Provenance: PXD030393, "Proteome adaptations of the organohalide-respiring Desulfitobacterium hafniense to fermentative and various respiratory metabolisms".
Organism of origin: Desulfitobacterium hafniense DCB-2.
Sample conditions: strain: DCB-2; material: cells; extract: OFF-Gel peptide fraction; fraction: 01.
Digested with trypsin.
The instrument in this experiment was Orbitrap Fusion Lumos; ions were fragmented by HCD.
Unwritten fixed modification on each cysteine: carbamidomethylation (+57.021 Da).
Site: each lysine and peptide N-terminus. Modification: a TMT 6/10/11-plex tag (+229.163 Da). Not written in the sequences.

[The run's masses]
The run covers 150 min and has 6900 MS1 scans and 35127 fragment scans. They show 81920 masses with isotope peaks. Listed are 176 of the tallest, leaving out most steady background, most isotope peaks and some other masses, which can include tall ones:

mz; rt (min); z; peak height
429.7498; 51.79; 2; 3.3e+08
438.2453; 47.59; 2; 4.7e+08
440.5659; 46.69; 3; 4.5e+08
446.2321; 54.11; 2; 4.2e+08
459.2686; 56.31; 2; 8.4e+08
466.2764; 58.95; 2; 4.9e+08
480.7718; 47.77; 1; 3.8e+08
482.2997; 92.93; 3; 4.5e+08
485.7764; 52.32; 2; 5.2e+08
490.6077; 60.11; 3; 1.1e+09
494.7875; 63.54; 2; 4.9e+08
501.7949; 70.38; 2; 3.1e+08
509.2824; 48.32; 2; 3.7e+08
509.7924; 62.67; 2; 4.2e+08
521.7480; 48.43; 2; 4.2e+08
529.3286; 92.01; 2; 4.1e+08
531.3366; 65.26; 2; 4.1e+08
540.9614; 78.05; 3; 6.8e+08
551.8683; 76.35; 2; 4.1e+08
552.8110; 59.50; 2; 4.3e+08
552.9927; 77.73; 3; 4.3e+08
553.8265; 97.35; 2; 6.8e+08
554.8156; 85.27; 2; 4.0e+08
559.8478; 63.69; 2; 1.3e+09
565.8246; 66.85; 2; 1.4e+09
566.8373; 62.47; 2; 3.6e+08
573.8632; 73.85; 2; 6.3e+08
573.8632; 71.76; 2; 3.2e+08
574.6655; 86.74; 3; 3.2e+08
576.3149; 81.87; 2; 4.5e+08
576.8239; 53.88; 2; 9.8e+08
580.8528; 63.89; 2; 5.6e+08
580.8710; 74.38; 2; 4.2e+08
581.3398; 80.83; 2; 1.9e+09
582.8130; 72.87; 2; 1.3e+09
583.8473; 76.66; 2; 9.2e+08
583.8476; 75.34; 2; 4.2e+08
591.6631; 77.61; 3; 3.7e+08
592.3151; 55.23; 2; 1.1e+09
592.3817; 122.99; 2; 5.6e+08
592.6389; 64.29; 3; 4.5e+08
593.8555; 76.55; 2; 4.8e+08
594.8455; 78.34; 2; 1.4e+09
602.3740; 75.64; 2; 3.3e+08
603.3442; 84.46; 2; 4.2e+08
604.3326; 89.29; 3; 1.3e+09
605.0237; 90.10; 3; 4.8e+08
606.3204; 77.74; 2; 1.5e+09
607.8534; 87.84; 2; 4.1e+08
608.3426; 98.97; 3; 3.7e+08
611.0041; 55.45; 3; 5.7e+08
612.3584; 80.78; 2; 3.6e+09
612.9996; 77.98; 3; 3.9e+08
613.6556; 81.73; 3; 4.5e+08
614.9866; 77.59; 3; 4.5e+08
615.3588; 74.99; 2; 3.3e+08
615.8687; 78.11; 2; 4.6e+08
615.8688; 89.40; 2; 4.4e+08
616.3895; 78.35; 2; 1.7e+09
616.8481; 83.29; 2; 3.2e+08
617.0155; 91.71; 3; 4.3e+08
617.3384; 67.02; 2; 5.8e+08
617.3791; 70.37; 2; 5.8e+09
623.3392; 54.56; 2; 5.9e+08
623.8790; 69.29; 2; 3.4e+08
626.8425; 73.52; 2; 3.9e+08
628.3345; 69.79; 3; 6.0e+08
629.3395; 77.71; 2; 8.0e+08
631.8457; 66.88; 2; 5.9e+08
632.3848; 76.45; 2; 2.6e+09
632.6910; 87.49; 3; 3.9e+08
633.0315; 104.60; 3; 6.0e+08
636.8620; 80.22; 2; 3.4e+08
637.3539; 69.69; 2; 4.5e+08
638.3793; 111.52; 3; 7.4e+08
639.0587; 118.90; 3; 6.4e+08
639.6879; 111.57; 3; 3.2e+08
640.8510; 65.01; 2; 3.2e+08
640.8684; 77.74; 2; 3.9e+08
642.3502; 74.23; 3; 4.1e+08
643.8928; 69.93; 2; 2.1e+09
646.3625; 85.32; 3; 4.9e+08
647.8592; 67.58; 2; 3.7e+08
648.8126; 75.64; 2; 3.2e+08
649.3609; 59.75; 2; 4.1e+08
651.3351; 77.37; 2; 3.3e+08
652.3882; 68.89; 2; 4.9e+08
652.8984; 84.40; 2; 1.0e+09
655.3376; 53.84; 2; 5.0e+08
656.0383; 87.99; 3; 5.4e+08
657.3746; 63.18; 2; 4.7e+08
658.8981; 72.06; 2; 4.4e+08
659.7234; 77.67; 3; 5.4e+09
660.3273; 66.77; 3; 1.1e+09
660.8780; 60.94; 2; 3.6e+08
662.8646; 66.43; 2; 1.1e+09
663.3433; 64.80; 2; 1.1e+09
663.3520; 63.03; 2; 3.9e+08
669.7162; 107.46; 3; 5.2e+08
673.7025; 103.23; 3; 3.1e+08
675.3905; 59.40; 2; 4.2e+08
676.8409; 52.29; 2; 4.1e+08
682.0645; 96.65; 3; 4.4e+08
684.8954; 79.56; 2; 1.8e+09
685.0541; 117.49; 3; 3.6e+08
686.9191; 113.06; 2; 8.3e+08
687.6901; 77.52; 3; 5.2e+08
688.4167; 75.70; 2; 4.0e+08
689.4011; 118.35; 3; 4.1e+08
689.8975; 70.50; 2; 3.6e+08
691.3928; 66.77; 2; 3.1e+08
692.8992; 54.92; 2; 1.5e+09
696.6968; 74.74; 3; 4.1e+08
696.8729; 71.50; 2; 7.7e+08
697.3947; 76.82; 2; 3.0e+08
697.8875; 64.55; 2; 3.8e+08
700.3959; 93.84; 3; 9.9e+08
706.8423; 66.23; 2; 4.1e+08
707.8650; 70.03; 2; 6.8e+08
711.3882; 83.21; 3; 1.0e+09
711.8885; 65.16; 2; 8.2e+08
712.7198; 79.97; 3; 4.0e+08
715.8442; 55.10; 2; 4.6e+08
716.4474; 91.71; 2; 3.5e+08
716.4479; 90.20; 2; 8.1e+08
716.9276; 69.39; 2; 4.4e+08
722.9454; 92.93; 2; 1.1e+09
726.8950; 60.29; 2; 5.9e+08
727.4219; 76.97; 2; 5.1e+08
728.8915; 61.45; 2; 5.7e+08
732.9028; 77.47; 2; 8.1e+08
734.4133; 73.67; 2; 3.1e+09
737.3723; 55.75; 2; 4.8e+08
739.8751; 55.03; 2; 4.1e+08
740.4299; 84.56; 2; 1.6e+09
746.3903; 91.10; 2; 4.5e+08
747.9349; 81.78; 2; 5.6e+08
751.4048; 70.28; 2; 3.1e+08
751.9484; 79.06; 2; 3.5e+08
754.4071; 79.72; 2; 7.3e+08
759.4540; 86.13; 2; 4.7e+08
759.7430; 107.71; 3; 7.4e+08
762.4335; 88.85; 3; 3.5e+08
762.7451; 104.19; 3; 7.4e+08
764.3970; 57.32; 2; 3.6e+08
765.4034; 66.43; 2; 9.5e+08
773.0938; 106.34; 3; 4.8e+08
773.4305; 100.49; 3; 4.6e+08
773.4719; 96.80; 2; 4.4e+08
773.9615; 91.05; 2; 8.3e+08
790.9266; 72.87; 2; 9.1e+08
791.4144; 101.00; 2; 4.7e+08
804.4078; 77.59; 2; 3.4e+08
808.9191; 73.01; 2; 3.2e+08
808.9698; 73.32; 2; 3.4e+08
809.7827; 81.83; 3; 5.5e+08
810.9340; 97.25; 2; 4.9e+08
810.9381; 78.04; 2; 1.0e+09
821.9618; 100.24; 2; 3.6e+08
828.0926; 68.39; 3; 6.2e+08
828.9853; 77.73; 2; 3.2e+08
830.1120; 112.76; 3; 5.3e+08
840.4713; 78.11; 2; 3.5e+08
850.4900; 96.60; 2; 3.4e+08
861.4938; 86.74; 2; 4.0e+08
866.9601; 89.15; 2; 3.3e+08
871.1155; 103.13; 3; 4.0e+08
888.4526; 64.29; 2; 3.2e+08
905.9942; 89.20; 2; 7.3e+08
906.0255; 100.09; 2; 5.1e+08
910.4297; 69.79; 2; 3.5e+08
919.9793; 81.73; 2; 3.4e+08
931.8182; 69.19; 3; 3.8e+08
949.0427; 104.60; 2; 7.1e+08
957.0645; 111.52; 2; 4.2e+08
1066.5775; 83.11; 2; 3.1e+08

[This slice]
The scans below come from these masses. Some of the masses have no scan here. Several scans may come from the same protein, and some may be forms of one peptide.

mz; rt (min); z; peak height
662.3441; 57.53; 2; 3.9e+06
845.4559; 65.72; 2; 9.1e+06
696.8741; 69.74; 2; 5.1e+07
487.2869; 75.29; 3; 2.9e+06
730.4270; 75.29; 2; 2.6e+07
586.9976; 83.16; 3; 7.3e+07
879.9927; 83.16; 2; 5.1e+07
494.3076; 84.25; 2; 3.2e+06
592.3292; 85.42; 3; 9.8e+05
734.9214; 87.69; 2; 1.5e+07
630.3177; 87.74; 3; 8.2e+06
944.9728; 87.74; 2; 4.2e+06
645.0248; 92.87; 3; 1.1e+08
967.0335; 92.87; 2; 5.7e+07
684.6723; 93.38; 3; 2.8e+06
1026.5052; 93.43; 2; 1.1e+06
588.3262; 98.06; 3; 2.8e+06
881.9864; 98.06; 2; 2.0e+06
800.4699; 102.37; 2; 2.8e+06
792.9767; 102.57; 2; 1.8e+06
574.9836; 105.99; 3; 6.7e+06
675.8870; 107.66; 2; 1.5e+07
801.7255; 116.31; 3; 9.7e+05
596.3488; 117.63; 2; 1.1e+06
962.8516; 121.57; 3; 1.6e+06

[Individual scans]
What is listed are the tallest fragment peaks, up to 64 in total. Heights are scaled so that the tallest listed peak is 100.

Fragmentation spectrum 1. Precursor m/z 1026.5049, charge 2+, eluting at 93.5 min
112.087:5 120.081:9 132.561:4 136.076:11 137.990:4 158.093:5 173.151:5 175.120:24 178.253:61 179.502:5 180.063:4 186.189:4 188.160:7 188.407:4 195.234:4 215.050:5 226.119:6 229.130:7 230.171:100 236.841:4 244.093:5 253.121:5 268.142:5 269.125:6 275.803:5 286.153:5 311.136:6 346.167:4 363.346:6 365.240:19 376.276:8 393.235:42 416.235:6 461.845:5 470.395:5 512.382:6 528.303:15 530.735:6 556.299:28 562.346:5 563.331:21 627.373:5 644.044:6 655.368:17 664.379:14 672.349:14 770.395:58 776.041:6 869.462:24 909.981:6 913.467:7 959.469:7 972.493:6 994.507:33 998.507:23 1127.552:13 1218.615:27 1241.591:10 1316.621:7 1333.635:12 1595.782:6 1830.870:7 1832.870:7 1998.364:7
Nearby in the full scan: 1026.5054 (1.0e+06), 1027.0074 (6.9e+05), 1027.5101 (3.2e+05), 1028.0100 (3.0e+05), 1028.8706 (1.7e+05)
Peak identities: 175.120 y1 +R; 563.331 y4 +LFQ; 664.379 y5 +T; 393.235 b1 +Y; 556.299 b2 +Y; 655.368 b3 +V; 770.395 b4 +D; 869.462 b5 +V; 998.507 b6 +E; 1127.552 b7 +E; 1241.591 b8 +N; 158.093 y1-NH3; 286.153 y2-NH3; 1218.615 y10-CH4SO; 1333.635 y11-CH4SO; 1595.782 y13-CH4SO; 365.240 a1; 528.303 a2; 627.373 a3; 994.507 precursor-CH4SO²⁺; 244.093 int(EN); 112.087 immonium R-NH3; 120.081 immonium F; 136.076 immonium Y; 230.171 intact tag
Top hit: YYVDVEENM(ox)TLFQR (almost certain, 99%)
From: Thioredoxin domain protein (Dhaf_0241, B8G0P0)

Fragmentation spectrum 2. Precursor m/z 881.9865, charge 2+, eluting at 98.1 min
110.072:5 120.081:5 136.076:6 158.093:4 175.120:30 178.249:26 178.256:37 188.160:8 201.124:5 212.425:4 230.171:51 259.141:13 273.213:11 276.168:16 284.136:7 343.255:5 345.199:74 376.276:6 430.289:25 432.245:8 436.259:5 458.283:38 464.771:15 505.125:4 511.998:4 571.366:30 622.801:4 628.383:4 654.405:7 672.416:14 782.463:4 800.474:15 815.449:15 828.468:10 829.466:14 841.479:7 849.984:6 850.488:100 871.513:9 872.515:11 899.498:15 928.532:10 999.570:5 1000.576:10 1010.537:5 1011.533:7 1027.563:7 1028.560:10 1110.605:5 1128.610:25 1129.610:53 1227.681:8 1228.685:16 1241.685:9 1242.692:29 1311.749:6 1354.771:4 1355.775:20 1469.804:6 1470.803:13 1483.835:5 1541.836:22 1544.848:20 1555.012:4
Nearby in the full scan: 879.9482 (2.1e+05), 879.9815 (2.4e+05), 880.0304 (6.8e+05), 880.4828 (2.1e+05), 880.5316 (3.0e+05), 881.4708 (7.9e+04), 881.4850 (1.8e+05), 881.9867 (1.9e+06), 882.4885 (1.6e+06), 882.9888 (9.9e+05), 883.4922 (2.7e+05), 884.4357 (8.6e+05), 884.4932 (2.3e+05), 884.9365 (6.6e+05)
Peak identities: 175.120 y1 +R; 276.168 y2 +T; 345.199 b1 +D; 458.283 b2 +I; 571.366 b3 +L; 672.416 b4 +T; 800.474 b5 +Q; 871.513 b6 +A; 928.532 b7 +G; 999.570 b8 +A; 1128.610 b9 +E; 1227.681 b10 +V; 158.093 y1-NH3; 259.141 y2-NH3; 899.498 y9-CH4SO; 1027.563 y10-CH4SO; 1241.685 y12-CH4SO; 1354.771 y13-CH4SO; 654.405 b4-H2O; 782.463 b5-H2O; 1110.605 b9-H2O; 1469.804 b12-H2O; 430.289 a2; 849.984 precursor-CH4SO²⁺; 230.171 intact tag
Top hit: DILTQAGAEVLM(ox)TR (almost certain, 99%)
From: N-acetylmuramoyl-L-alanine amidase (Dhaf_2674, B8FW88)

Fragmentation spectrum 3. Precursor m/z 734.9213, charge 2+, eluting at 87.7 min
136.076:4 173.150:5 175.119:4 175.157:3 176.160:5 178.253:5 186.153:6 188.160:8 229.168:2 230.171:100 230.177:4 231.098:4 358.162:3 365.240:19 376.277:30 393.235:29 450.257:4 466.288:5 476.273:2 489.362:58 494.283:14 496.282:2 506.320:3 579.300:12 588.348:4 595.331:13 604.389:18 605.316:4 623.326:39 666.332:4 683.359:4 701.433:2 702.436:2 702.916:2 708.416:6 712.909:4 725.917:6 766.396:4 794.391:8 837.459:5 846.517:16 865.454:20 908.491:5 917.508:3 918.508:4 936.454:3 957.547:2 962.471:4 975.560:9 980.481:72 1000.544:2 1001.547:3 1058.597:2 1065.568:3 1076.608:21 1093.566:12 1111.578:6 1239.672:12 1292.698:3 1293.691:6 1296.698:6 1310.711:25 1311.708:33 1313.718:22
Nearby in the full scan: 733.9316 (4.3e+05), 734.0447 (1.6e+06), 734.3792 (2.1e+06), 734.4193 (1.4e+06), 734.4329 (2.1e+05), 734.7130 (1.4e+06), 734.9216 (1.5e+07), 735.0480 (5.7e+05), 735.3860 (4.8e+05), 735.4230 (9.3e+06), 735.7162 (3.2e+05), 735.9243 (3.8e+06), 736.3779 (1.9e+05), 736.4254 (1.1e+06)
Peak identities: 376.277 y1 +K; 489.362 y2 +L; 604.389 y3 +D; 846.517 y5 +LE; 975.560 y6 +E; 1076.608 y7 +T; 393.235 b1 +Y; 494.283 b2 +T; 623.326 b3 +E; 865.454 b5 +LE; 980.481 b6 +D; 1093.566 b7 +L; 957.547 y6-H2O; 1058.597 y7-H2O; 476.273 b2-H2O; 605.316 b3-H2O; 962.471 b6-H2O; 365.240 a1; 466.288 a2; 595.331 a3; 837.459 a5; 1065.568 a7; 725.917 precursor-H2O²⁺; 231.098 int(TE); 358.162 int(LED); 136.076 immonium Y; 230.171 intact tag
Top hit: YTELEDLK (almost certain, 99%)
From: N-acetylmuramoyl-L-alanine amidase (Dhaf_2674, B8FW88)

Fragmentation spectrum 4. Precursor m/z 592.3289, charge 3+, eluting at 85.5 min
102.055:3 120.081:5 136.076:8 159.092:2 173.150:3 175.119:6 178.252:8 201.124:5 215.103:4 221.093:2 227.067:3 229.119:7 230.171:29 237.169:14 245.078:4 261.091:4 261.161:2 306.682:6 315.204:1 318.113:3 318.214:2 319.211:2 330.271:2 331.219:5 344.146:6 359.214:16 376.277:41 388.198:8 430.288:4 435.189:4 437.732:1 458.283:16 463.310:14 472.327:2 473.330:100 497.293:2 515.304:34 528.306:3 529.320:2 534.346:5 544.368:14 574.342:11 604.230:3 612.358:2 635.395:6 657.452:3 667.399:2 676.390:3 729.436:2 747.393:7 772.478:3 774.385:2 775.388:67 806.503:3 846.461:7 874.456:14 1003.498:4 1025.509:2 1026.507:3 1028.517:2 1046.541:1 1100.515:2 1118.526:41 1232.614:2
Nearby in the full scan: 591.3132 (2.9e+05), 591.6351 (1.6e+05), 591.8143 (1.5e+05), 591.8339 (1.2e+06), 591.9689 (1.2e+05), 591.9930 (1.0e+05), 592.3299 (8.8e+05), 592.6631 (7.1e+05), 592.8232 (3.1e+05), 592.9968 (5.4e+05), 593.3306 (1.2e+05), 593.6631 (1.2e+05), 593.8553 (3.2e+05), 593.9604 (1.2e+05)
Peak identities: 376.277 y1 +K; 473.330 y2 +P; 237.169 y2²⁺; 544.368 y3 +A; 657.452 y4 +L; 772.478 y5 +D; 359.214 b1 +E; 458.283 b2 +V; 515.304 b3 +G; 612.358 b4 +P; 775.388 b5 +M(diox); 874.456 b6 +V; 1003.498 b7 +E; 1118.526 b8 +D; 497.293 b3-H2O; 1100.515 b8-H2O; 331.219 a1; 430.288 a2; 747.393 a5; 846.461 a6; 201.124 int(VE-CO); 227.067 int(ED-H2O); 229.119 int(VE); 245.078 int(ED); 261.091 int(PM(diox)); 318.113 int(GPM(diox)); 344.146 int(VED); 604.230 int(PM(diox)VED); 102.055 immonium E; 230.171 intact tag
Top hit: EVGPM(diox)VEDLAPK (highly likely, 90%)
From: Thioredoxin domain protein (Dhaf_0241, B8G0P0)

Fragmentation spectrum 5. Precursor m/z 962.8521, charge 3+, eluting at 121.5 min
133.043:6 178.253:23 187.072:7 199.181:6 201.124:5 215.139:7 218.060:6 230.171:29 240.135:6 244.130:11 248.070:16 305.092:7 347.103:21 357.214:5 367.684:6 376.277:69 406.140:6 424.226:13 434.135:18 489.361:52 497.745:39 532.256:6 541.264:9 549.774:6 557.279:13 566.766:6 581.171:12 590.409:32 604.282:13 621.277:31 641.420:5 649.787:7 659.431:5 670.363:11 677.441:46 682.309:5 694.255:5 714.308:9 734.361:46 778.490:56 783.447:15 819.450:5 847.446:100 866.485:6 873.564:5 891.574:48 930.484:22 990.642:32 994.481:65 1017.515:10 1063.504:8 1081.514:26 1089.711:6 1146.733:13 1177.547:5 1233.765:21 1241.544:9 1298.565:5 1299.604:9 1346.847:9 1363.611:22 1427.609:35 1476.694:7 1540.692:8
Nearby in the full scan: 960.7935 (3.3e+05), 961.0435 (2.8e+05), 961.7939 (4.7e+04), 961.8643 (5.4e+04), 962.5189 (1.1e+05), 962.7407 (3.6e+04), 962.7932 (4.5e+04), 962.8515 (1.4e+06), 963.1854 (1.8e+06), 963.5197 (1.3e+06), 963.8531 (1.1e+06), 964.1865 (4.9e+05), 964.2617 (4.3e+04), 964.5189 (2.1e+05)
Peak identities: 376.277 y1 +K; 489.361 y2 +L; 590.409 y3 +T; 677.441 y4 +S; 778.490 y5 +T; 891.574 y6 +L; 990.642 y7 +V; 1089.711 y8 +V; 1146.733 y9 +G; 1233.765 y10 +S; 1346.847 y11 +I; 621.277 b3 +EM(ox)D; 734.361 b4 +L; 847.446 b5 +L; 994.481 b6 +M(ox); 1081.514 b7 +S; 1241.544 b8 +C; 1298.565 b9 +G; 1427.609 b10 +E; 1540.692 b11 +I; 659.431 y4-H2O; 873.564 y6-H2O; 557.279 b3-CH4SO; 670.363 b4-CH4SO; 783.447 b5-CH4SO; 930.484 b6-CH4SO; 1017.515 b7-CH4SO; 1063.504 b7-H2O; 1177.547 b8-CH4SO; 1363.611 b10-CH4SO; 1476.694 b11-CH4SO; 819.450 a5; 187.072 int(GE); 201.124 int(IS); 215.139 int(LT); 218.060 int(CG); 244.130 int(SGV); 248.070 int(SC); 305.092 int(SCG); 347.103 int(CGE); 357.214 int(ISGV); 434.135 int(SCGE); 133.043 immonium C(cam); 230.171 intact tag
Top hit: EM(ox)DLLM(ox)SCGEIISGVVLTSTLK (almost certain, 99%)
From: Aspartokinase (Dhaf_3659, B8FQY9)

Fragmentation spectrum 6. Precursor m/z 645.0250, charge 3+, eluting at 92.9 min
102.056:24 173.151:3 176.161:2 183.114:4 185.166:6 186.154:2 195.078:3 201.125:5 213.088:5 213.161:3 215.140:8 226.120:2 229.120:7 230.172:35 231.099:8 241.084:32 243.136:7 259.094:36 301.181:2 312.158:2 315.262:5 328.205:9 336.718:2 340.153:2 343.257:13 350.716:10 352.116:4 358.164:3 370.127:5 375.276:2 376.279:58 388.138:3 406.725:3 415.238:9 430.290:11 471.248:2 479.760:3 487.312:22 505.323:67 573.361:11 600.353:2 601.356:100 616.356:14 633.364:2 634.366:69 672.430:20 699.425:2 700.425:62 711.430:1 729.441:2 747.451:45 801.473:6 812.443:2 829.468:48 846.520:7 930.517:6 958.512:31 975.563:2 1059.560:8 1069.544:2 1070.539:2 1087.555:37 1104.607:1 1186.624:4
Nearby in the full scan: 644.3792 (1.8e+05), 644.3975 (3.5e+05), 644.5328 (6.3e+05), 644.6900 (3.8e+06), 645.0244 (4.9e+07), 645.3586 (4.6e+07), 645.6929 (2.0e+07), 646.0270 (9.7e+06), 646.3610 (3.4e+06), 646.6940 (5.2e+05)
Peak identities: 376.279 y1 +K; 505.323 y2 +E; 634.366 y3 +E; 747.451 y4 +L; 846.520 y5 +V; 975.563 y6 +E; 1104.607 y7 +E; 343.257 b1 +L; 430.290 b2 +S; 487.312 b3 +G; 601.356 b4 +N; 700.425 b5 +V; 829.468 b6 +E; 958.512 b7 +E; 1087.555 b8 +E; 1186.624 b9 +V; 616.356 y3-H2O; 729.441 y4-H2O; 812.443 b6-NH3; 1069.544 b8-H2O; 315.262 a1; 573.361 a4; 672.430 a5; 801.473 a6; 930.517 a7; 1059.560 a8; 185.166 int(VL-CO); 201.125 int(VE-CO); 213.161 int(VL); 215.140 int(LE-CO); 229.120 int(VE); 231.099 int(EE-CO); 241.084 int(EE-H2O); 243.136 int(LE); 259.094 int(EE); 340.153 int(VEE-H2O); 358.164 int(VEE); 370.127 int(EEE-H2O); 388.138 int(EEE); 471.248 int(EEVL); 102.056 immonium E; 230.172 intact tag; 1070.539 b8-H2O M+1
Top hit: LSGNVEEEVLEEK (almost certain, 99%)
From: Thioredoxin domain protein (Dhaf_0241, B8G0P0)

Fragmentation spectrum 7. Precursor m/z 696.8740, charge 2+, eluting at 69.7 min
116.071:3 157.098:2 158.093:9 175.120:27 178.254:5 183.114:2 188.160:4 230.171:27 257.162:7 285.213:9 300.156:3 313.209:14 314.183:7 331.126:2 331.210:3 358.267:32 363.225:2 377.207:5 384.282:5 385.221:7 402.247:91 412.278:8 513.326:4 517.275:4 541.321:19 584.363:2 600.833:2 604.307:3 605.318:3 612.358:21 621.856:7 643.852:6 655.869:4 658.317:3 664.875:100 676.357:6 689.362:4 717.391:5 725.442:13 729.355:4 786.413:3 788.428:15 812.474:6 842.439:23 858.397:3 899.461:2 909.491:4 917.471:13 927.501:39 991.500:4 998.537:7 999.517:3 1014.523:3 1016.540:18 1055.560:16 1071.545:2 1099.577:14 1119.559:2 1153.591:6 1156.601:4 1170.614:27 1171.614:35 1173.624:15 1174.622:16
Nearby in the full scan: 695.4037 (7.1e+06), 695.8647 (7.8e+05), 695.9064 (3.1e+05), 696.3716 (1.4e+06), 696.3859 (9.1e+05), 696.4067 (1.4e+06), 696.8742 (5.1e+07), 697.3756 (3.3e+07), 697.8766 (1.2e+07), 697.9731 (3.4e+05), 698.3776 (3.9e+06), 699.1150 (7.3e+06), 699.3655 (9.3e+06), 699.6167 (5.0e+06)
Peak identities: 175.120 y1 +R; 331.210 y3 +GV; 402.247 y4 +A; 517.275 y5 +D; 604.307 y6 +S; 717.391 y7 +L; 788.428 y8 +A; 917.471 y9 +E; 1016.540 y10 +V; 377.207 b1 +M(ox); 605.318 b3 +VE; 676.357 b4 +A; 991.500 b7 +LSD; 1119.559 b9 +AG; 158.093 y1-NH3; 257.162 y2-NH3; 314.183 y3-NH3; 385.221 y4-NH3; 899.461 y9-H2O; 998.537 y10-H2O; 999.517 y10-NH3; 412.278 b2-CH4SO; 541.321 b3-CH4SO; 612.358 b4-CH4SO; 725.442 b5-CH4SO; 812.474 b6-CH4SO; 927.501 b7-CH4SO; 1055.560 b9-CH4SO; 664.875 precursor-CH4SO²⁺; 300.156 int(VEA); 331.126 int(SDAG); 230.171 intact tag
Top hit: M(ox)VEALSDAGVR (almost certain, 99%)
From: Aspartokinase (Dhaf_3659, B8FQY9)

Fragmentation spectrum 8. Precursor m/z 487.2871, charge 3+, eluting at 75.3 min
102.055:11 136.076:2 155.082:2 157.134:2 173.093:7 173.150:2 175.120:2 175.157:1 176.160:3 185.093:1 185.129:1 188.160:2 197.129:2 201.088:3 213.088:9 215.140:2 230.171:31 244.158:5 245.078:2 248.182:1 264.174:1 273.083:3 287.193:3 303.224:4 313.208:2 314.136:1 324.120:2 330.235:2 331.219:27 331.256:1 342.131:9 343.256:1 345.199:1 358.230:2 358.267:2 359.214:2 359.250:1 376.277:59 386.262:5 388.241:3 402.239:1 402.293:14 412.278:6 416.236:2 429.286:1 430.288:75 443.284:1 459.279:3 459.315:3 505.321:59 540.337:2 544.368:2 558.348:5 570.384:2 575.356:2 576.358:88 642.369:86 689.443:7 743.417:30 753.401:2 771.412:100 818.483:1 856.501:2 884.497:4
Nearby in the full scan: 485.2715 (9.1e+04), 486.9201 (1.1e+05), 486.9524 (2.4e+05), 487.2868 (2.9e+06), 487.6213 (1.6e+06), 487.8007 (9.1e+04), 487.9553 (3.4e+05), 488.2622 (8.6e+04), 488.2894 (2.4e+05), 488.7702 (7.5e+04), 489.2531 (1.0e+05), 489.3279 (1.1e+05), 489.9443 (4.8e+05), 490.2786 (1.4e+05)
Peak identities: 376.277 y1 +K; 505.321 y2 +E; 576.358 y3 +A; 689.443 y4 +I; 818.483 y5 +E; 331.219 b1 +T; 430.288 b2 +V; 642.369 b4 +PD; 771.412 b5 +E; 884.497 b6 +I; 358.267 y1-H2O; 359.250 y1-NH3; 244.158 y2-H2O²⁺; 558.348 y3-H2O; 412.278 b2-H2O; 753.401 b5-H2O; 303.224 a1; 402.293 a2; 743.417 a5; 856.501 a6; 157.134 int(IA-CO); 173.093 int(AE-CO); 185.093 int(PD-CO); 185.129 int(IA); 197.129 int(VP); 201.088 int(AE); 213.088 int(PD); 245.078 int(DE); 324.120 int(PDE-H2O); 342.131 int(PDE); 102.055 immonium E; 230.171 intact tag
Top hit: TVPDEIAEK (almost certain, 99%)
From: Aspartokinase (Dhaf_3659, B8FQY9)

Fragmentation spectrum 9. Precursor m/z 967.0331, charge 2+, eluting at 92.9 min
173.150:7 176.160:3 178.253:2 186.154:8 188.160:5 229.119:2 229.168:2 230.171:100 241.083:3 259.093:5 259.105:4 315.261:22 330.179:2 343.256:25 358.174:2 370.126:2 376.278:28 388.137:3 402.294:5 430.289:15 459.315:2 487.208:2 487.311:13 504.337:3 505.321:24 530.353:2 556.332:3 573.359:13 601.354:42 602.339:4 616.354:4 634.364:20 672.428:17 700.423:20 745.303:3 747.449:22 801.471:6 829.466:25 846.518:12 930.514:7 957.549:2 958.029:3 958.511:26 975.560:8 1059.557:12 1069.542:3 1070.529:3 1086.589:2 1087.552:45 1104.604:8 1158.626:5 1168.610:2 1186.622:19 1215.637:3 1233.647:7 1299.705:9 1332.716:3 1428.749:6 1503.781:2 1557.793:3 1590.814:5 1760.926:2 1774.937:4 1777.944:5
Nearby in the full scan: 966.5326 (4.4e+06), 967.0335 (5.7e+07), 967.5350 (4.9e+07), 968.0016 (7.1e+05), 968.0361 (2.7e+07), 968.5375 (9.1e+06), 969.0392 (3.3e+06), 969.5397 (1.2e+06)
The same neutral mass as scan 6, in a different charge state and at about the same time. The peaks in common include scan 6's b9, y1, y2, y3, y4, y5, y6 and y7.
Peak identities: 376.278 y1 +K; 505.321 y2 +E; 634.364 y3 +E; 747.449 y4 +L; 846.518 y5 +V; 975.560 y6 +E; 1104.604 y7 +E; 1233.647 y8 +E; 1332.716 y9 +V; 1503.781 y11 +GN; 1590.814 y12 +S; 343.256 b1 +L; 430.289 b2 +S; 487.311 b3 +G; 601.354 b4 +N; 700.423 b5 +V; 829.466 b6 +E; 958.511 b7 +E; 1087.552 b8 +E; 1186.622 b9 +V; 1299.705 b10 +L; 1428.749 b11 +E; 1557.793 b12 +E; 616.354 y3-H2O; 957.549 y6-H2O; 1086.589 y7-H2O; 1215.637 y8-H2O; 1069.542 b8-H2O; 1070.529 b8-NH3; 1168.610 b9-H2O; 315.261 a1; 402.294 a2; 459.315 a3; 573.359 a4; 672.428 a5; 801.471 a6; 930.514 a7; 1059.557 a8; 1158.626 a9; 958.029 precursor-H2O²⁺; 229.119 int(VE); 241.083 int(EE-H2O); 259.093 int(EE); 259.105 int(SGN); 358.174 int(SGNV); 370.126 int(EEE-H2O); 388.137 int(EEE); 487.208 int(VEEE); 230.171 intact tag
Top hit: LSGNVEEEVLEEK (almost certain, 99%)
From: Thioredoxin domain protein (Dhaf_0241, B8G0P0)

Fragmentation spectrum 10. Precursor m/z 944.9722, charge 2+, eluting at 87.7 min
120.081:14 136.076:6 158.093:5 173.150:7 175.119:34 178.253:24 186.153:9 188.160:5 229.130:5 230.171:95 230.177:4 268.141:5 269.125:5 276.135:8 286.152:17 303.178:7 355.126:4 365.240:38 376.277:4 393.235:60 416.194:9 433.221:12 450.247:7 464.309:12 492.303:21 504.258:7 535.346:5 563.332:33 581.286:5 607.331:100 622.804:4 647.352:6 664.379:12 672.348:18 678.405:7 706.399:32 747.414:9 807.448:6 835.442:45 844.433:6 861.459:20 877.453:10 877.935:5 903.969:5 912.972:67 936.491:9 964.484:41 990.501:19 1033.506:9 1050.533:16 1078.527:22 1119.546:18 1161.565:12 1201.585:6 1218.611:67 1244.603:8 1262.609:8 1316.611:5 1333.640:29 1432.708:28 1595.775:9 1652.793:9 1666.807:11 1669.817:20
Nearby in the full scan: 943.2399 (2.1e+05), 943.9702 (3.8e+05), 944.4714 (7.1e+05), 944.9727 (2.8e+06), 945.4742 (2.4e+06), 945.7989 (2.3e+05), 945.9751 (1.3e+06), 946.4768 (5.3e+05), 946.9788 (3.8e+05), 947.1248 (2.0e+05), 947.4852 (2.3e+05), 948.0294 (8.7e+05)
Relative to scan 1, this peptide measures about 163.07 Da lighter. Shared peaks include that scan's b1, y1, y4 and y5. Shifted by that mass: scan 1's b3 to 492.303 (b2 here), b4 to 607.331 (b3 here), b5 to 706.399 (b4 here), b6 to 835.442 (b5 here), b7 to 964.484 (b6 here).
Peak identities: 175.119 y1 +R; 303.178 y2 +Q; 450.247 y3 +F; 563.332 y4 +L; 664.379 y5 +T; 393.235 b1 +Y; 492.303 b2 +V; 607.331 b3 +D; 706.399 b4 +V; 835.442 b5 +E; 964.484 b6 +E; 1078.527 b7 +N; 158.093 y1-NH3; 286.152 y2-NH3; 433.221 y3-NH3; 647.352 y5-NH3; 747.414 y6-CH4SO; 861.459 y7-CH4SO; 990.501 y8-CH4SO; 1119.546 y9-CH4SO; 1218.611 y10-CH4SO; 1333.640 y11-CH4SO; 1432.708 y12-CH4SO; 1161.565 b8-CH4SO; 1262.609 b9-CH4SO; 365.240 a1; 464.309 a2; 678.405 a4; 807.448 a5; 936.491 a6; 1050.533 a7; 912.972 precursor-CH4SO²⁺; 276.135 int(FQ); 120.081 immonium F; 136.076 immonium Y; 230.171 intact tag
Top hit: YVDVEENM(ox)TLFQR (almost certain, 99%)
From: Thioredoxin domain protein (Dhaf_0241, B8G0P0)

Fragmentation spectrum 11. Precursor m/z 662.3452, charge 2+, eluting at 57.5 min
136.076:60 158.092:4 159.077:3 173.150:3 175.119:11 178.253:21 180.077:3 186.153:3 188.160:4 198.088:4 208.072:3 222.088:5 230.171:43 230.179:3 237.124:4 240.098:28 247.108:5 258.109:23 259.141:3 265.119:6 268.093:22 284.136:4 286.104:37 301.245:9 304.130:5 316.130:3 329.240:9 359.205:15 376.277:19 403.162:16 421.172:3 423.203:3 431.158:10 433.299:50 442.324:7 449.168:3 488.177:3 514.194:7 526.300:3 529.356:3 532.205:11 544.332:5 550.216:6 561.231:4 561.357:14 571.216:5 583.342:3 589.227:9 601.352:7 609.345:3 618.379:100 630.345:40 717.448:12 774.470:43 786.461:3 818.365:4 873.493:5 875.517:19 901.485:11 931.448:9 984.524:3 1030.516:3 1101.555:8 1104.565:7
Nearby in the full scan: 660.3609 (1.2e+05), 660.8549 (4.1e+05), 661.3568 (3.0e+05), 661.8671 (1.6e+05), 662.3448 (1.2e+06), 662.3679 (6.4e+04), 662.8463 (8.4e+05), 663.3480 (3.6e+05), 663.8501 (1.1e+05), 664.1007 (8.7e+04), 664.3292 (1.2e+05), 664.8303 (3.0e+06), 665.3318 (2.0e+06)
Peak identities: 175.119 y1 +R; 423.203 y3 +M(ox)T; 329.240 b1 +V; 442.324 b2 +L; 529.356 b3 +S; 786.461 b5 +QE; 901.485 b6 +D; 158.092 y1-NH3; 259.141 y2-NH3; 359.205 y3-CH4SO; 818.365 y7-CH4SO; 931.448 y8-CH4SO; 984.524 b7-CH4SO; 1030.516 b7-H2O; 301.245 a1; 873.493 a6; 630.345 precursor-CH4SO²⁺; 230.171 intact tag
Top hit: VLSQEDM(ox)TR (highly likely, 90%)
From: histidine kinase (Dhaf_4780, B8FZ23)

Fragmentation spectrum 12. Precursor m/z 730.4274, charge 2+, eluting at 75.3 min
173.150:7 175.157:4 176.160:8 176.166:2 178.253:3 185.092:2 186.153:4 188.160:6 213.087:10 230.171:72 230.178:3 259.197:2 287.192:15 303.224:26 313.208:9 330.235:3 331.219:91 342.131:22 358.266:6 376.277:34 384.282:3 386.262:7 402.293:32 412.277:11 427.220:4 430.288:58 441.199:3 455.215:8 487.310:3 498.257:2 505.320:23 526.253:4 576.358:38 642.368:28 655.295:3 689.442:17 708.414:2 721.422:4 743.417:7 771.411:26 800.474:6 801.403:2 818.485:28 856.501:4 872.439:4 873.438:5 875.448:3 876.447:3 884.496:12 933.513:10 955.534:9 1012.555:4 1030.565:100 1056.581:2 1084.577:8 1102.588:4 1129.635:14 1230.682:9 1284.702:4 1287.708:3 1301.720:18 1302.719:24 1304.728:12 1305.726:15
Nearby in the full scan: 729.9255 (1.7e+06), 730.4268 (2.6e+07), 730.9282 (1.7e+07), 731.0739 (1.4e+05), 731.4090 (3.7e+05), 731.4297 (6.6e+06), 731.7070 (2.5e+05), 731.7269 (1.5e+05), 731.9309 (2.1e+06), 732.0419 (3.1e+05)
The same neutral mass as scan 8, at another charge and at about the same time. Shared peaks include that scan's b4, b5, b6, y1, y2, y3, y4 and y5.
Peak identities: 376.277 y1 +K; 505.320 y2 +E; 576.358 y3 +A; 689.442 y4 +I; 818.485 y5 +E; 933.513 y6 +D; 1030.565 y7 +P; 1129.635 y8 +V; 331.219 b1 +T; 430.288 b2 +V; 642.368 b4 +PD; 771.411 b5 +E; 884.496 b6 +I; 955.534 b7 +A; 1084.577 b8 +E; 358.266 y1-H2O; 487.310 y2-H2O; 800.474 y5-H2O; 1012.555 y7-H2O; 412.277 b2-H2O; 303.224 a1; 402.293 a2; 743.417 a5; 856.501 a6; 1056.581 a8; 721.422 precursor-H2O²⁺; 185.092 int(PD-CO); 213.087 int(PD); 342.131 int(PDE); 441.199 int(VPDE); 455.215 int(PDEI); 526.253 int(PDEIA); 655.295 int(PDEIAE); 230.171 intact tag
Top hit: TVPDEIAEK (almost certain, 99%)
From: Aspartokinase (Dhaf_3659, B8FQY9)

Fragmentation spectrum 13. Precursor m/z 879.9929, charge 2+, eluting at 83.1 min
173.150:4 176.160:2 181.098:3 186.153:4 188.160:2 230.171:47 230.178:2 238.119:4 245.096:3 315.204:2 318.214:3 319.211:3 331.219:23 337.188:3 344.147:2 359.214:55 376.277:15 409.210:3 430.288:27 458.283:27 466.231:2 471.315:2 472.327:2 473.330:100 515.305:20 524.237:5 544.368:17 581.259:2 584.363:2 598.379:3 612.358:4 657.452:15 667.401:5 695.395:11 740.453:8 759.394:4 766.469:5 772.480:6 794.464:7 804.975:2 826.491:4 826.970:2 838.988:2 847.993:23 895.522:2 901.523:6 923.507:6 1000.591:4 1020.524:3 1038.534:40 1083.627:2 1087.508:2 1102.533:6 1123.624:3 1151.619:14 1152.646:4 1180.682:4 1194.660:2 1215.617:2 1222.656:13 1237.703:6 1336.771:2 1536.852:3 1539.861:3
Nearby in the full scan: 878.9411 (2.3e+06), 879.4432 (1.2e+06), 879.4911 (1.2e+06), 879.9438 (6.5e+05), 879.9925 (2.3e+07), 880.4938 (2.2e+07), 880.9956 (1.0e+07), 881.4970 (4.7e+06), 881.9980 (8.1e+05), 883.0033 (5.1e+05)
Relative to scan 4, this peptide measures about 15.99 Da lighter. Shared peaks include that scan's b2, b3, b4, y1, y2, y3, y4 and y5. Shifted by that mass: scan 4's b5 to 759.394, b8 to 1102.533.
Peak identities: 376.277 y1 +K; 473.330 y2 +P; 544.368 y3 +A; 657.452 y4 +L; 772.480 y5 +D; 901.523 y6 +E; 1000.591 y7 +V; 359.214 b1 +E; 458.283 b2 +V; 515.305 b3 +G; 612.358 b4 +P; 759.394 b5 +M(ox); 1102.533 b8 +VED; 1215.617 b9 +L; 1083.627 y8-CH4SO; 1180.682 y9-CH4SO; 1237.703 y10-CH4SO; 1336.771 y11-CH4SO; 695.395 b5-CH4SO; 794.464 b6-CH4SO; 923.507 b7-CH4SO; 1038.534 b8-CH4SO; 1151.619 b9-CH4SO; 1222.656 b10-CH4SO; 331.219 a1; 430.288 a2; 584.363 a4; 847.993 precursor-CH4SO²⁺; 245.096 int(PM(ox)); 344.147 int(VED); 230.171 intact tag
Top hit: EVGPM(ox)VEDLAPK (almost certain, 99%)
From: Thioredoxin domain protein (Dhaf_0241, B8G0P0)

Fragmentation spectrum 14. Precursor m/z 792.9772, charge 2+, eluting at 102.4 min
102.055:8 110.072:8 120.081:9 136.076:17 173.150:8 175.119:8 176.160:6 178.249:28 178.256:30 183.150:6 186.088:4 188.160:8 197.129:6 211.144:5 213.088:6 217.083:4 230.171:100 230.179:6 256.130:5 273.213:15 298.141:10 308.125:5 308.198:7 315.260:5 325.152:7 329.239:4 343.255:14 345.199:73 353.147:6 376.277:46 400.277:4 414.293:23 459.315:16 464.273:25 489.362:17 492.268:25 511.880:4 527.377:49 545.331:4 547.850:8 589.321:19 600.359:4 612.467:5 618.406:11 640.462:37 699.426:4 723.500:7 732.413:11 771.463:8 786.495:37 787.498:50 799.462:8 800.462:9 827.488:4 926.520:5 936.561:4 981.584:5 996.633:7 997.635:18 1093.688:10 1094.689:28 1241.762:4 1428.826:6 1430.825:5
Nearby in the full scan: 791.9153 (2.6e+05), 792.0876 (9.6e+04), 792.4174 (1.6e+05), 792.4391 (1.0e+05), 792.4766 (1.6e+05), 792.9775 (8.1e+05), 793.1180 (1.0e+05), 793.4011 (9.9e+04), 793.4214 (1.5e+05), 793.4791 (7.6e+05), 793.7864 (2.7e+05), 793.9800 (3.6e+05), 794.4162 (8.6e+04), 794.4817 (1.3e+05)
Peak identities: 376.277 y1 +K; 489.362 y2 +I; 618.406 y3 +E; 786.495 y5 +PA; 996.633 y7 +PL; 1093.688 y8 +P; 345.199 b1 +D; 492.268 b2 +F; 589.321 b3 +P; 799.462 b5 +PL; 464.273 a2; 771.463 a5; 298.141 int(PAE); 308.198 int(PPL); 102.055 immonium E; 120.081 immonium F; 230.171 intact tag
Top hit: DFPPLPAEIK (almost certain, 99%)
From: N-acetylmuramoyl-L-alanine amidase (Dhaf_2674, B8FW88)

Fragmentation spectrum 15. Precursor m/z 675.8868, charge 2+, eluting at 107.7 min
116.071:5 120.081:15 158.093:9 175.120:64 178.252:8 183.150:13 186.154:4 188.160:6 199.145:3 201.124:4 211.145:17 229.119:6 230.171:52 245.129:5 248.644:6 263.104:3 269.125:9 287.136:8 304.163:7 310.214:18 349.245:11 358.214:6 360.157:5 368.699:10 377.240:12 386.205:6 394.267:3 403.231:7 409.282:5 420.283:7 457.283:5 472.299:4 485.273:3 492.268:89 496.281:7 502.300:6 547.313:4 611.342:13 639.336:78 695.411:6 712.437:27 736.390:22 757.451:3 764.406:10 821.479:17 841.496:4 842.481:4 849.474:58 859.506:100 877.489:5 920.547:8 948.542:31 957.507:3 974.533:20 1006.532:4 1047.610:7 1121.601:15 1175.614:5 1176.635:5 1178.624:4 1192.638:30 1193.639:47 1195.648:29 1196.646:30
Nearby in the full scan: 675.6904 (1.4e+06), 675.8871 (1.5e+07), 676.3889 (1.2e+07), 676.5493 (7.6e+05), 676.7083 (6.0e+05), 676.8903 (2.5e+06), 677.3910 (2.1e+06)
Peak identities: 175.120 y1 +R; 304.163 y2 +E; 403.231 y3 +V; 502.300 y4 +V; 712.437 y6 +PI; 859.506 y7 +F; 974.533 y8 +D; 377.240 b1 +F; 492.268 b2 +D; 639.336 b3 +F; 736.390 b4 +P; 849.474 b5 +I; 948.542 b6 +V; 1047.610 b7 +V; 158.093 y1-NH3; 287.136 y2-NH3; 386.205 y3-NH3; 485.273 y4-NH3; 695.411 y6-NH3; 841.496 y7-H2O; 842.481 y7-NH3; 957.507 y8-NH3; 349.245 a1; 611.342 a3; 821.479 a5; 920.547 a6; 183.150 int(PI-CO); 199.145 int(VV); 201.124 int(VE-CO); 211.145 int(PI); 229.119 int(VE); 245.129 int(FP); 263.104 int(DF); 310.214 int(PIV); 358.214 int(FPI); 360.157 int(DFP); 409.282 int(PIVV); 457.283 int(FPIV); 120.081 immonium F; 230.171 intact tag
Top hit: FDFPIVVER (almost certain, 99%)
From: N-acetylmuramoyl-L-alanine amidase (Dhaf_2674, B8FW88)

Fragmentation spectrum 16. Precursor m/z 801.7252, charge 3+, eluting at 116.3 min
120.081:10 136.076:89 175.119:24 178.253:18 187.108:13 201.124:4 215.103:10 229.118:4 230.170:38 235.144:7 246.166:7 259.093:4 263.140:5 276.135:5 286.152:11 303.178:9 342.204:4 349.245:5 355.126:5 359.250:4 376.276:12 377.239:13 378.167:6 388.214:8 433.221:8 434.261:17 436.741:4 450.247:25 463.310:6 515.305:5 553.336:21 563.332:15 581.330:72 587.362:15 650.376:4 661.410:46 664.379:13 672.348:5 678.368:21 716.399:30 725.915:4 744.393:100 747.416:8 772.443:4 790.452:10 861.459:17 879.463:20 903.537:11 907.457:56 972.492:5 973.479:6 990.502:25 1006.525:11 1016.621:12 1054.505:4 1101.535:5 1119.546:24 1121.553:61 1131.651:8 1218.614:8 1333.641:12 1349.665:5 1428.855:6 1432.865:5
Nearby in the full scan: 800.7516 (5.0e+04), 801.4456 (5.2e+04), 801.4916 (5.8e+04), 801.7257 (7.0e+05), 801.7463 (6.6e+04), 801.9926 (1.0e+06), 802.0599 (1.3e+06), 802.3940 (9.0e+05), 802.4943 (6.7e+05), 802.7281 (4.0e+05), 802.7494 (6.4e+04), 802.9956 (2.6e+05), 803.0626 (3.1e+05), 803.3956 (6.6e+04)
Compared with scan 1, this peptide measures about 351.16 Da heavier. Shared peaks include scan 1's y1, y4 and y5. Moved by the same mass: that scan's b1 to 744.393 (b4 here), b2 to 907.457 (b5 here), b3 to 1006.525 (b6 here), b4 to 1121.553 (b7 here), b6 to 1349.665 (b9 here).
Peak identities: 175.119 y1 +R; 303.178 y2 +Q; 450.247 y3 +F; 563.332 y4 +L; 664.379 y5 +T; 1054.505 y8 +ENM(ox); 377.239 b1 +F; 434.261 b2 +G; 581.330 b3 +F; 744.393 b4 +Y; 907.457 b5 +Y; 1006.525 b6 +V; 1121.553 b7 +D; 1349.665 b9 +VE; 286.152 y2-NH3; 433.221 y3-NH3; 747.416 y6-CH4SO; 861.459 y7-CH4SO; 990.502 y8-CH4SO; 1119.546 y9-CH4SO; 1218.614 y10-CH4SO; 1333.641 y11-CH4SO; 349.245 a1; 553.336 a3; 716.399 a4; 879.463 a5; 187.108 int(VD-CO); 201.124 int(VE-CO); 215.103 int(VD); 229.118 int(VE); 235.144 int(YV-CO); 259.093 int(EE); 263.140 int(YV); 276.135 int(FQ); 378.167 int(YVD); 120.081 immonium F; 136.076 immonium Y; 230.170 intact tag
Top hit: FGFYYVDVEENM(ox)TLFQR (almost certain, 99%)
From: Thioredoxin domain protein (Dhaf_0241, B8G0P0)

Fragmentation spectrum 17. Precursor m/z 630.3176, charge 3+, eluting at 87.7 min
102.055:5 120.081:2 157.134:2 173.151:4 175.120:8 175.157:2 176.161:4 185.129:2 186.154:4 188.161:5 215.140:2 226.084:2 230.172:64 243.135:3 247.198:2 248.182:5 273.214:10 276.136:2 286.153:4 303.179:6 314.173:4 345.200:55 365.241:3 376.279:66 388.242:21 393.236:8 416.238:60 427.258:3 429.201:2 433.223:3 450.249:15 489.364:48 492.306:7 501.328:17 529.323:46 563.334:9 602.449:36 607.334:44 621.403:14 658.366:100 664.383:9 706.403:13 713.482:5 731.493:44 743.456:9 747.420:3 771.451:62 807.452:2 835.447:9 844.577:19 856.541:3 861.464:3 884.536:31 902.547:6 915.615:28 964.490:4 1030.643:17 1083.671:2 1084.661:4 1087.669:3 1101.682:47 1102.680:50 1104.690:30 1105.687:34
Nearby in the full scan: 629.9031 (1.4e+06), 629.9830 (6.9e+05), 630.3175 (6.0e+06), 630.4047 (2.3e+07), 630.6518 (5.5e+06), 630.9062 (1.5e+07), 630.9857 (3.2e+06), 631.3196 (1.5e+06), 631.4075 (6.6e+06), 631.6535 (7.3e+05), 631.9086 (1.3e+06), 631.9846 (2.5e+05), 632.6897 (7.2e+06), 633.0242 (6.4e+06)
Same neutral mass as scan 10, in a different charge state and at about the same time. Shared peaks include that scan's b4, b5, b6, y1, y2, y3, y4 and y5.
Peak identities: 175.120 y1 +R; 303.179 y2 +Q; 450.249 y3 +F; 563.334 y4 +L; 664.383 y5 +T; 393.236 b1 +Y; 492.306 b2 +V; 607.334 b3 +D; 706.403 b4 +V; 835.447 b5 +E; 964.490 b6 +E; 286.153 y2-NH3; 433.223 y3-NH3; 747.420 y6-CH4SO; 861.464 y7-CH4SO; 365.241 a1; 807.452 a5; 102.055 immonium E; 120.081 immonium F; 230.172 intact tag
Top hit: YVDVEENM(ox)TLFQR (highly likely, 90%)
From: Thioredoxin domain protein (Dhaf_0241, B8G0P0)

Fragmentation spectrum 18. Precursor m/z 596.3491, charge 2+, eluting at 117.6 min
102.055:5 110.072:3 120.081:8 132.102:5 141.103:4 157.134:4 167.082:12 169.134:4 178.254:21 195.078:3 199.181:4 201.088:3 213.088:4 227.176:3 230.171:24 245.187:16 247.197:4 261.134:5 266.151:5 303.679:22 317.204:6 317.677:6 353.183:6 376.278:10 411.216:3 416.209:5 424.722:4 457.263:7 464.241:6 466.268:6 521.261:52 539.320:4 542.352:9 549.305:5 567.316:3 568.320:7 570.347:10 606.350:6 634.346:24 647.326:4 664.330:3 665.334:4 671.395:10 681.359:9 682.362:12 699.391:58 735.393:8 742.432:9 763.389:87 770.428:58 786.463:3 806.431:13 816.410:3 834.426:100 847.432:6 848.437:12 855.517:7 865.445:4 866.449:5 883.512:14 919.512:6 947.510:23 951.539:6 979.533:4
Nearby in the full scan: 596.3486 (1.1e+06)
Peak identities: 132.102 y1 +L; 245.187 y2 +L; 317.204 b1 +S; 464.241 b2 +M(ox); 521.261 b3 +G; 634.346 b4 +L; 763.389 b5 +E; 834.426 b6 +A; 947.510 b7 +I; 227.176 y2-H2O; 457.263 b3-CH4SO; 570.347 b4-CH4SO; 699.391 b5-CH4SO; 770.428 b6-CH4SO; 816.410 b6-H2O; 883.512 b7-CH4SO; 606.350 a4; 735.393 a5; 806.431 a6; 919.512 a7; 102.055 immonium E; 230.171 intact tag
Top hit: SM(ox)GLEAILL (almost certain, 99%)
From: Aspartokinase (Dhaf_3659, B8FQY9)

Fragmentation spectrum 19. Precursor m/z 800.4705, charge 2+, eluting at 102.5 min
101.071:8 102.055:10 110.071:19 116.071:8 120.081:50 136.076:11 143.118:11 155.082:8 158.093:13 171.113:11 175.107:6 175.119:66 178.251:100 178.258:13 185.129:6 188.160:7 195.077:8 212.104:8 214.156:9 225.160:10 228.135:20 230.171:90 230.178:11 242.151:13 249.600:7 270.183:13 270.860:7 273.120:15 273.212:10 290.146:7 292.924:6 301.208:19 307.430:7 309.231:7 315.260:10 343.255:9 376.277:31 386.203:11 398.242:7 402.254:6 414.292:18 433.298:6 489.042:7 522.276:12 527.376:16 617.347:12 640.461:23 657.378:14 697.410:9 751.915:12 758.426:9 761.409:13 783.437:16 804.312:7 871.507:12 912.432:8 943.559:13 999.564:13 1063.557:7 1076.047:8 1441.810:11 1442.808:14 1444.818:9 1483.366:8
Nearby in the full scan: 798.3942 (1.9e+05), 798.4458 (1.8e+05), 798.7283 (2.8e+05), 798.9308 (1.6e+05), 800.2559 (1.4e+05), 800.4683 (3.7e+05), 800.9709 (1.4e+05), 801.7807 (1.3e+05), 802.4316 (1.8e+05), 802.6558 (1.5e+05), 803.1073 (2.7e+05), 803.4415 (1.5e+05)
Peak identities: 175.119 y1 +R; 943.559 y8; 301.208 b1 +A; 414.292 b2 +L; 657.378 b4 +QD; 758.426 b5 +T; 871.507 b6 +I; 999.564 b7 +Q; 158.093 y1-NH3; 273.212 a1; 101.071 immonium Q; 102.055 immonium E; 230.171 intact tag
Top hit: ALQDTIQIIAER (almost certain, 99%)
From: Methyl-accepting chemotaxis sensory transducer (Dhaf_4075, B8FT68)

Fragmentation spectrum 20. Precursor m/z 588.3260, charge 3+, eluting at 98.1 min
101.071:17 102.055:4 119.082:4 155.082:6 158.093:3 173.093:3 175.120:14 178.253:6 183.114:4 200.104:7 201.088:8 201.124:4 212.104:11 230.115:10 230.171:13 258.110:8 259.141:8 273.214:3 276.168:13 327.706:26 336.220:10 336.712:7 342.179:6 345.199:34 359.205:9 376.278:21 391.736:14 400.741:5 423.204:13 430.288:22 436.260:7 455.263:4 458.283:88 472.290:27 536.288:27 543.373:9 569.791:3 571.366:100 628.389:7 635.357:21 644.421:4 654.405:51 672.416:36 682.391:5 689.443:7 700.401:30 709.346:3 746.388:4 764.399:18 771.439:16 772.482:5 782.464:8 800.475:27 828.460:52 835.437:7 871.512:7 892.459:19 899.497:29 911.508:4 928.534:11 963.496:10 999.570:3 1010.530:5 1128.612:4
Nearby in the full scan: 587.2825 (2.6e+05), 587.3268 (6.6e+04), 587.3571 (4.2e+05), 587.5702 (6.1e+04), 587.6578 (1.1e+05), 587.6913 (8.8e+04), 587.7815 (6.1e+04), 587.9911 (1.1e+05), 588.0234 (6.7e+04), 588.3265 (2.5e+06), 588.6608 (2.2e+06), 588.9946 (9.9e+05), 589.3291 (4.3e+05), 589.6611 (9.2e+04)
The same neutral mass as scan 2, in a different charge state and at about the same time. Shared peaks include that scan's b4, b5, b6, b7, b8, b9, y1 and y2.
Peak identities: 175.120 y1 +R; 276.168 y2 +T; 423.204 y3 +M(ox); 212.104 y3²⁺; 536.288 y4 +L; 635.357 y5 +V; 764.399 y6 +E; 835.437 y7 +A; 892.459 y8 +G; 963.496 y9 +A; 345.199 b1 +D; 458.283 b2 +I; 571.366 b3 +L; 672.416 b4 +T; 800.475 b5 +Q; 871.512 b6 +A; 928.534 b7 +G; 999.570 b8 +A; 1128.612 b9 +E; 158.093 y1-NH3; 259.141 y2-NH3; 359.205 y3-CH4SO; 472.290 y4-CH4SO; 700.401 y6-CH4SO; 746.388 y6-H2O; 771.439 y7-CH4SO; 828.460 y8-CH4SO; 899.497 y9-CH4SO; 654.405 b4-H2O; 782.464 b5-H2O; 911.508 b7-NH3; 430.288 a2; 543.373 a3; 644.421 a4; 772.482 a5; 173.093 int(AE-CO); 200.104 int(QA); 201.088 int(AE); 230.115 int(TQ); 258.110 int(GAE); 101.071 immonium Q; 102.055 immonium E; 230.171 intact tag
Top hit: DILTQAGAEVLM(ox)TR (almost certain, 99%)
From: N-acetylmuramoyl-L-alanine amidase (Dhaf_2674, B8FW88)

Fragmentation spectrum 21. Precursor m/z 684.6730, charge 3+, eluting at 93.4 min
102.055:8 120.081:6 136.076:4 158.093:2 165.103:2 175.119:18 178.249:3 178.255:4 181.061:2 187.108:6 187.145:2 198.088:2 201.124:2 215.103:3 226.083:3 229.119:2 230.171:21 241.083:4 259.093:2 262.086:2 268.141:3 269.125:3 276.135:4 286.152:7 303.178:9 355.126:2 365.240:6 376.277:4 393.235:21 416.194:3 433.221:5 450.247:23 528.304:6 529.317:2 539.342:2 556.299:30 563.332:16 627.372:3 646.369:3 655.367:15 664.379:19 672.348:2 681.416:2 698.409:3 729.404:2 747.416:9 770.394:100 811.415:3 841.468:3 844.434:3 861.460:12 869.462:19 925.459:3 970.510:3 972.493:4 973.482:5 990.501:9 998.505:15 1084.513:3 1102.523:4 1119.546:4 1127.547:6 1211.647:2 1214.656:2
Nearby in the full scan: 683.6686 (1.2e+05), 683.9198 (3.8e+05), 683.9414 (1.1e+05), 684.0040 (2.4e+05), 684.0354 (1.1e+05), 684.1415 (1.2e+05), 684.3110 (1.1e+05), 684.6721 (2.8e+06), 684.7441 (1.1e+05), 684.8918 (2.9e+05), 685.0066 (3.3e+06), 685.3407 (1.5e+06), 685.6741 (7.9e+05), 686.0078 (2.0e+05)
Same neutral mass as scan 1, in a different charge state and at about the same time. The peaks in common include that scan's b3, b4, b5, b6, b7, y1, y4 and y5.
Peak identities: 175.119 y1 +R; 303.178 y2 +Q; 450.247 y3 +F; 563.332 y4 +L; 664.379 y5 +T; 811.415 y6 +M(ox); 925.459 y7 +N; 393.235 b1 +Y; 556.299 b2 +Y; 655.367 b3 +V; 770.394 b4 +D; 869.462 b5 +V; 998.505 b6 +E; 1127.547 b7 +E; 158.093 y1-NH3; 286.152 y2-NH3; 433.221 y3-NH3; 646.369 y5-H2O; 747.416 y6-CH4SO; 861.460 y7-CH4SO; 990.501 y8-CH4SO; 1119.546 y9-CH4SO; 365.240 a1; 528.304 a2; 627.372 a3; 841.468 a5; 970.510 a6; 187.108 int(VD-CO); 201.124 int(VE-CO); 215.103 int(VD); 229.119 int(VE); 241.083 int(EE-H2O); 259.093 int(EE); 262.086 int(NM(ox)); 276.135 int(FQ); 102.055 immonium E; 120.081 immonium F; 136.076 immonium Y; 230.171 intact tag
Top hit: YYVDVEENM(ox)TLFQR (almost certain, 99%)
From: Thioredoxin domain protein (Dhaf_0241, B8G0P0)

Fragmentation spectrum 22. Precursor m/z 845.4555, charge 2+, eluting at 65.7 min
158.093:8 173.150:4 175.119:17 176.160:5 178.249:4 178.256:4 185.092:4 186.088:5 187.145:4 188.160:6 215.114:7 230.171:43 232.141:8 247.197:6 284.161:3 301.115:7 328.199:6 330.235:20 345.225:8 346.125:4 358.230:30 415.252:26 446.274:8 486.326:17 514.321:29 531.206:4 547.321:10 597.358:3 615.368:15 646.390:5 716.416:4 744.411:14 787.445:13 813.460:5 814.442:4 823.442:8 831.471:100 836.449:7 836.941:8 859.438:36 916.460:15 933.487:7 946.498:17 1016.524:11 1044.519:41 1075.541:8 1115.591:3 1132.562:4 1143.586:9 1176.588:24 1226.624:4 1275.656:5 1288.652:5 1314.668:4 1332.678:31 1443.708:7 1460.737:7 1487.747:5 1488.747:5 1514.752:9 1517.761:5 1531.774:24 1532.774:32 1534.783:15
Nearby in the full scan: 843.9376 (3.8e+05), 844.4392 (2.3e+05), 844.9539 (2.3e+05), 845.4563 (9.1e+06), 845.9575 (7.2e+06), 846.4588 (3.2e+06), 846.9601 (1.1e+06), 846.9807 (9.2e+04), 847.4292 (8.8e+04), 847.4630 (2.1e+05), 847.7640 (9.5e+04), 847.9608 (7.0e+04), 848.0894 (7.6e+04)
Peak identities: 175.119 y1 +R; 232.141 y2 +G; 345.225 y3 +L; 446.274 y4 +T; 547.321 y5 +T; 646.390 y6 +V; 831.471 y8 +GQ; 946.498 y9 +D; 1075.541 y10 +E; 1176.588 y11 +T; 1275.656 y12 +V; 1332.678 y13 +G; 358.230 b1 +Q; 415.252 b2 +G; 514.321 b3 +V; 615.368 b4 +T; 744.411 b5 +E; 859.438 b6 +D; 916.460 b7 +G; 1044.519 b8 +Q; 1143.586 b9 +V; 158.093 y1-NH3; 215.114 y2-NH3; 328.199 y3-NH3; 813.460 y8-H2O; 814.442 y8-NH3; 1314.668 y13-H2O; 597.358 b4-H2O; 1226.624 b10-H2O; 330.235 a1; 486.326 a3; 716.416 a5; 1016.524 a8; 1115.591 a9; 836.449 precursor-H2O²⁺; 836.941 precursor-NH3²⁺; 186.088 int(GQ); 301.115 int(DGQ); 346.125 int(TED); 230.171 intact tag
Top hit: QGVTEDGQVTTLGR (almost certain, 99%)
From: Aspartokinase (Dhaf_3659, B8FQY9)

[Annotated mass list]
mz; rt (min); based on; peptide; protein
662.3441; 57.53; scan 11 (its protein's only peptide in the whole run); VLSQEDM(ox)TR; histidine kinase (B8FZ23) (rests on one peptide)
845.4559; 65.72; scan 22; QGVTEDGQVTTLGR; Aspartokinase (B8FQY9)
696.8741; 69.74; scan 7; M(ox)VEALSDAGVR; Aspartokinase (B8FQY9)
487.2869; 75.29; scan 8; TVPDEIAEK; Aspartokinase (B8FQY9)
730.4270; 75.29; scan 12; TVPDEIAEK; Aspartokinase (B8FQY9)
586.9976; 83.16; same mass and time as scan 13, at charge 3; EVGPM(ox)VEDLAPK; Thioredoxin domain protein (B8G0P0)
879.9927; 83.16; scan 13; EVGPM(ox)VEDLAPK; Thioredoxin domain protein (B8G0P0)
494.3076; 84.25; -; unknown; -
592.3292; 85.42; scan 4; EVGPM(diox)VEDLAPK; Thioredoxin domain protein (B8G0P0)
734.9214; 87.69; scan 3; YTELEDLK; N-acetylmuramoyl-L-alanine amidase (B8FW88)
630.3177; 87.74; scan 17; YVDVEENM(ox)TLFQR; Thioredoxin domain protein (B8G0P0)
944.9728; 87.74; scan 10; YVDVEENM(ox)TLFQR; Thioredoxin domain protein (B8G0P0)
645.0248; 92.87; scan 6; LSGNVEEEVLEEK; Thioredoxin domain protein (B8G0P0)
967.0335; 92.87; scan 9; LSGNVEEEVLEEK; Thioredoxin domain protein (B8G0P0)
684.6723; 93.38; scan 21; YYVDVEENM(ox)TLFQR; Thioredoxin domain protein (B8G0P0)
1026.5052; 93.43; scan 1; YYVDVEENM(ox)TLFQR; Thioredoxin domain protein (B8G0P0)
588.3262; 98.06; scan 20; DILTQAGAEVLM(ox)TR; N-acetylmuramoyl-L-alanine amidase (B8FW88)
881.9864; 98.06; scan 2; DILTQAGAEVLM(ox)TR; N-acetylmuramoyl-L-alanine amidase (B8FW88)
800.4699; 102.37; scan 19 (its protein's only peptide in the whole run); ALQDTIQIIAER; Methyl-accepting chemotaxis sensory transducer (B8FT68) (rests on one peptide)
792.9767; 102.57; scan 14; DFPPLPAEIK; N-acetylmuramoyl-L-alanine amidase (B8FW88)
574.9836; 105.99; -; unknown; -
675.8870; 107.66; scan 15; FDFPIVVER; N-acetylmuramoyl-L-alanine amidase (B8FW88)
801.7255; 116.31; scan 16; FGFYYVDVEENM(ox)TLFQR; Thioredoxin domain protein (B8G0P0)
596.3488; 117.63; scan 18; SM(ox)GLEAILL; Aspartokinase (B8FQY9)
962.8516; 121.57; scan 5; EM(ox)DLLM(ox)SCGEIISGVVLTSTLK; Aspartokinase (B8FQY9)

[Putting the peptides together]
- Scans 1, 4, 6, 9, 10, 13, 16, 17 and 21: 5 peptides of Thioredoxin domain protein (Dhaf_0241, B8G0P0). These scans cover residues 36-47, 52-68 and 89-101 of its 107 residues.
- Scans 2, 3, 14, 15 and 20: 4 peptides of N-acetylmuramoyl-L-alanine amidase (Dhaf_2674, B8FW88). These scans cover residues 126-134, 611-620, 702-715 and 727-734 of its 860 residues.
- Scans 5, 7, 8, 12, 18 and 22: 5 peptides of Aspartokinase (Dhaf_3659, B8FQY9). These scans cover residues 70-100, 142-155, 317-325 and 363-373 of its 409 residues.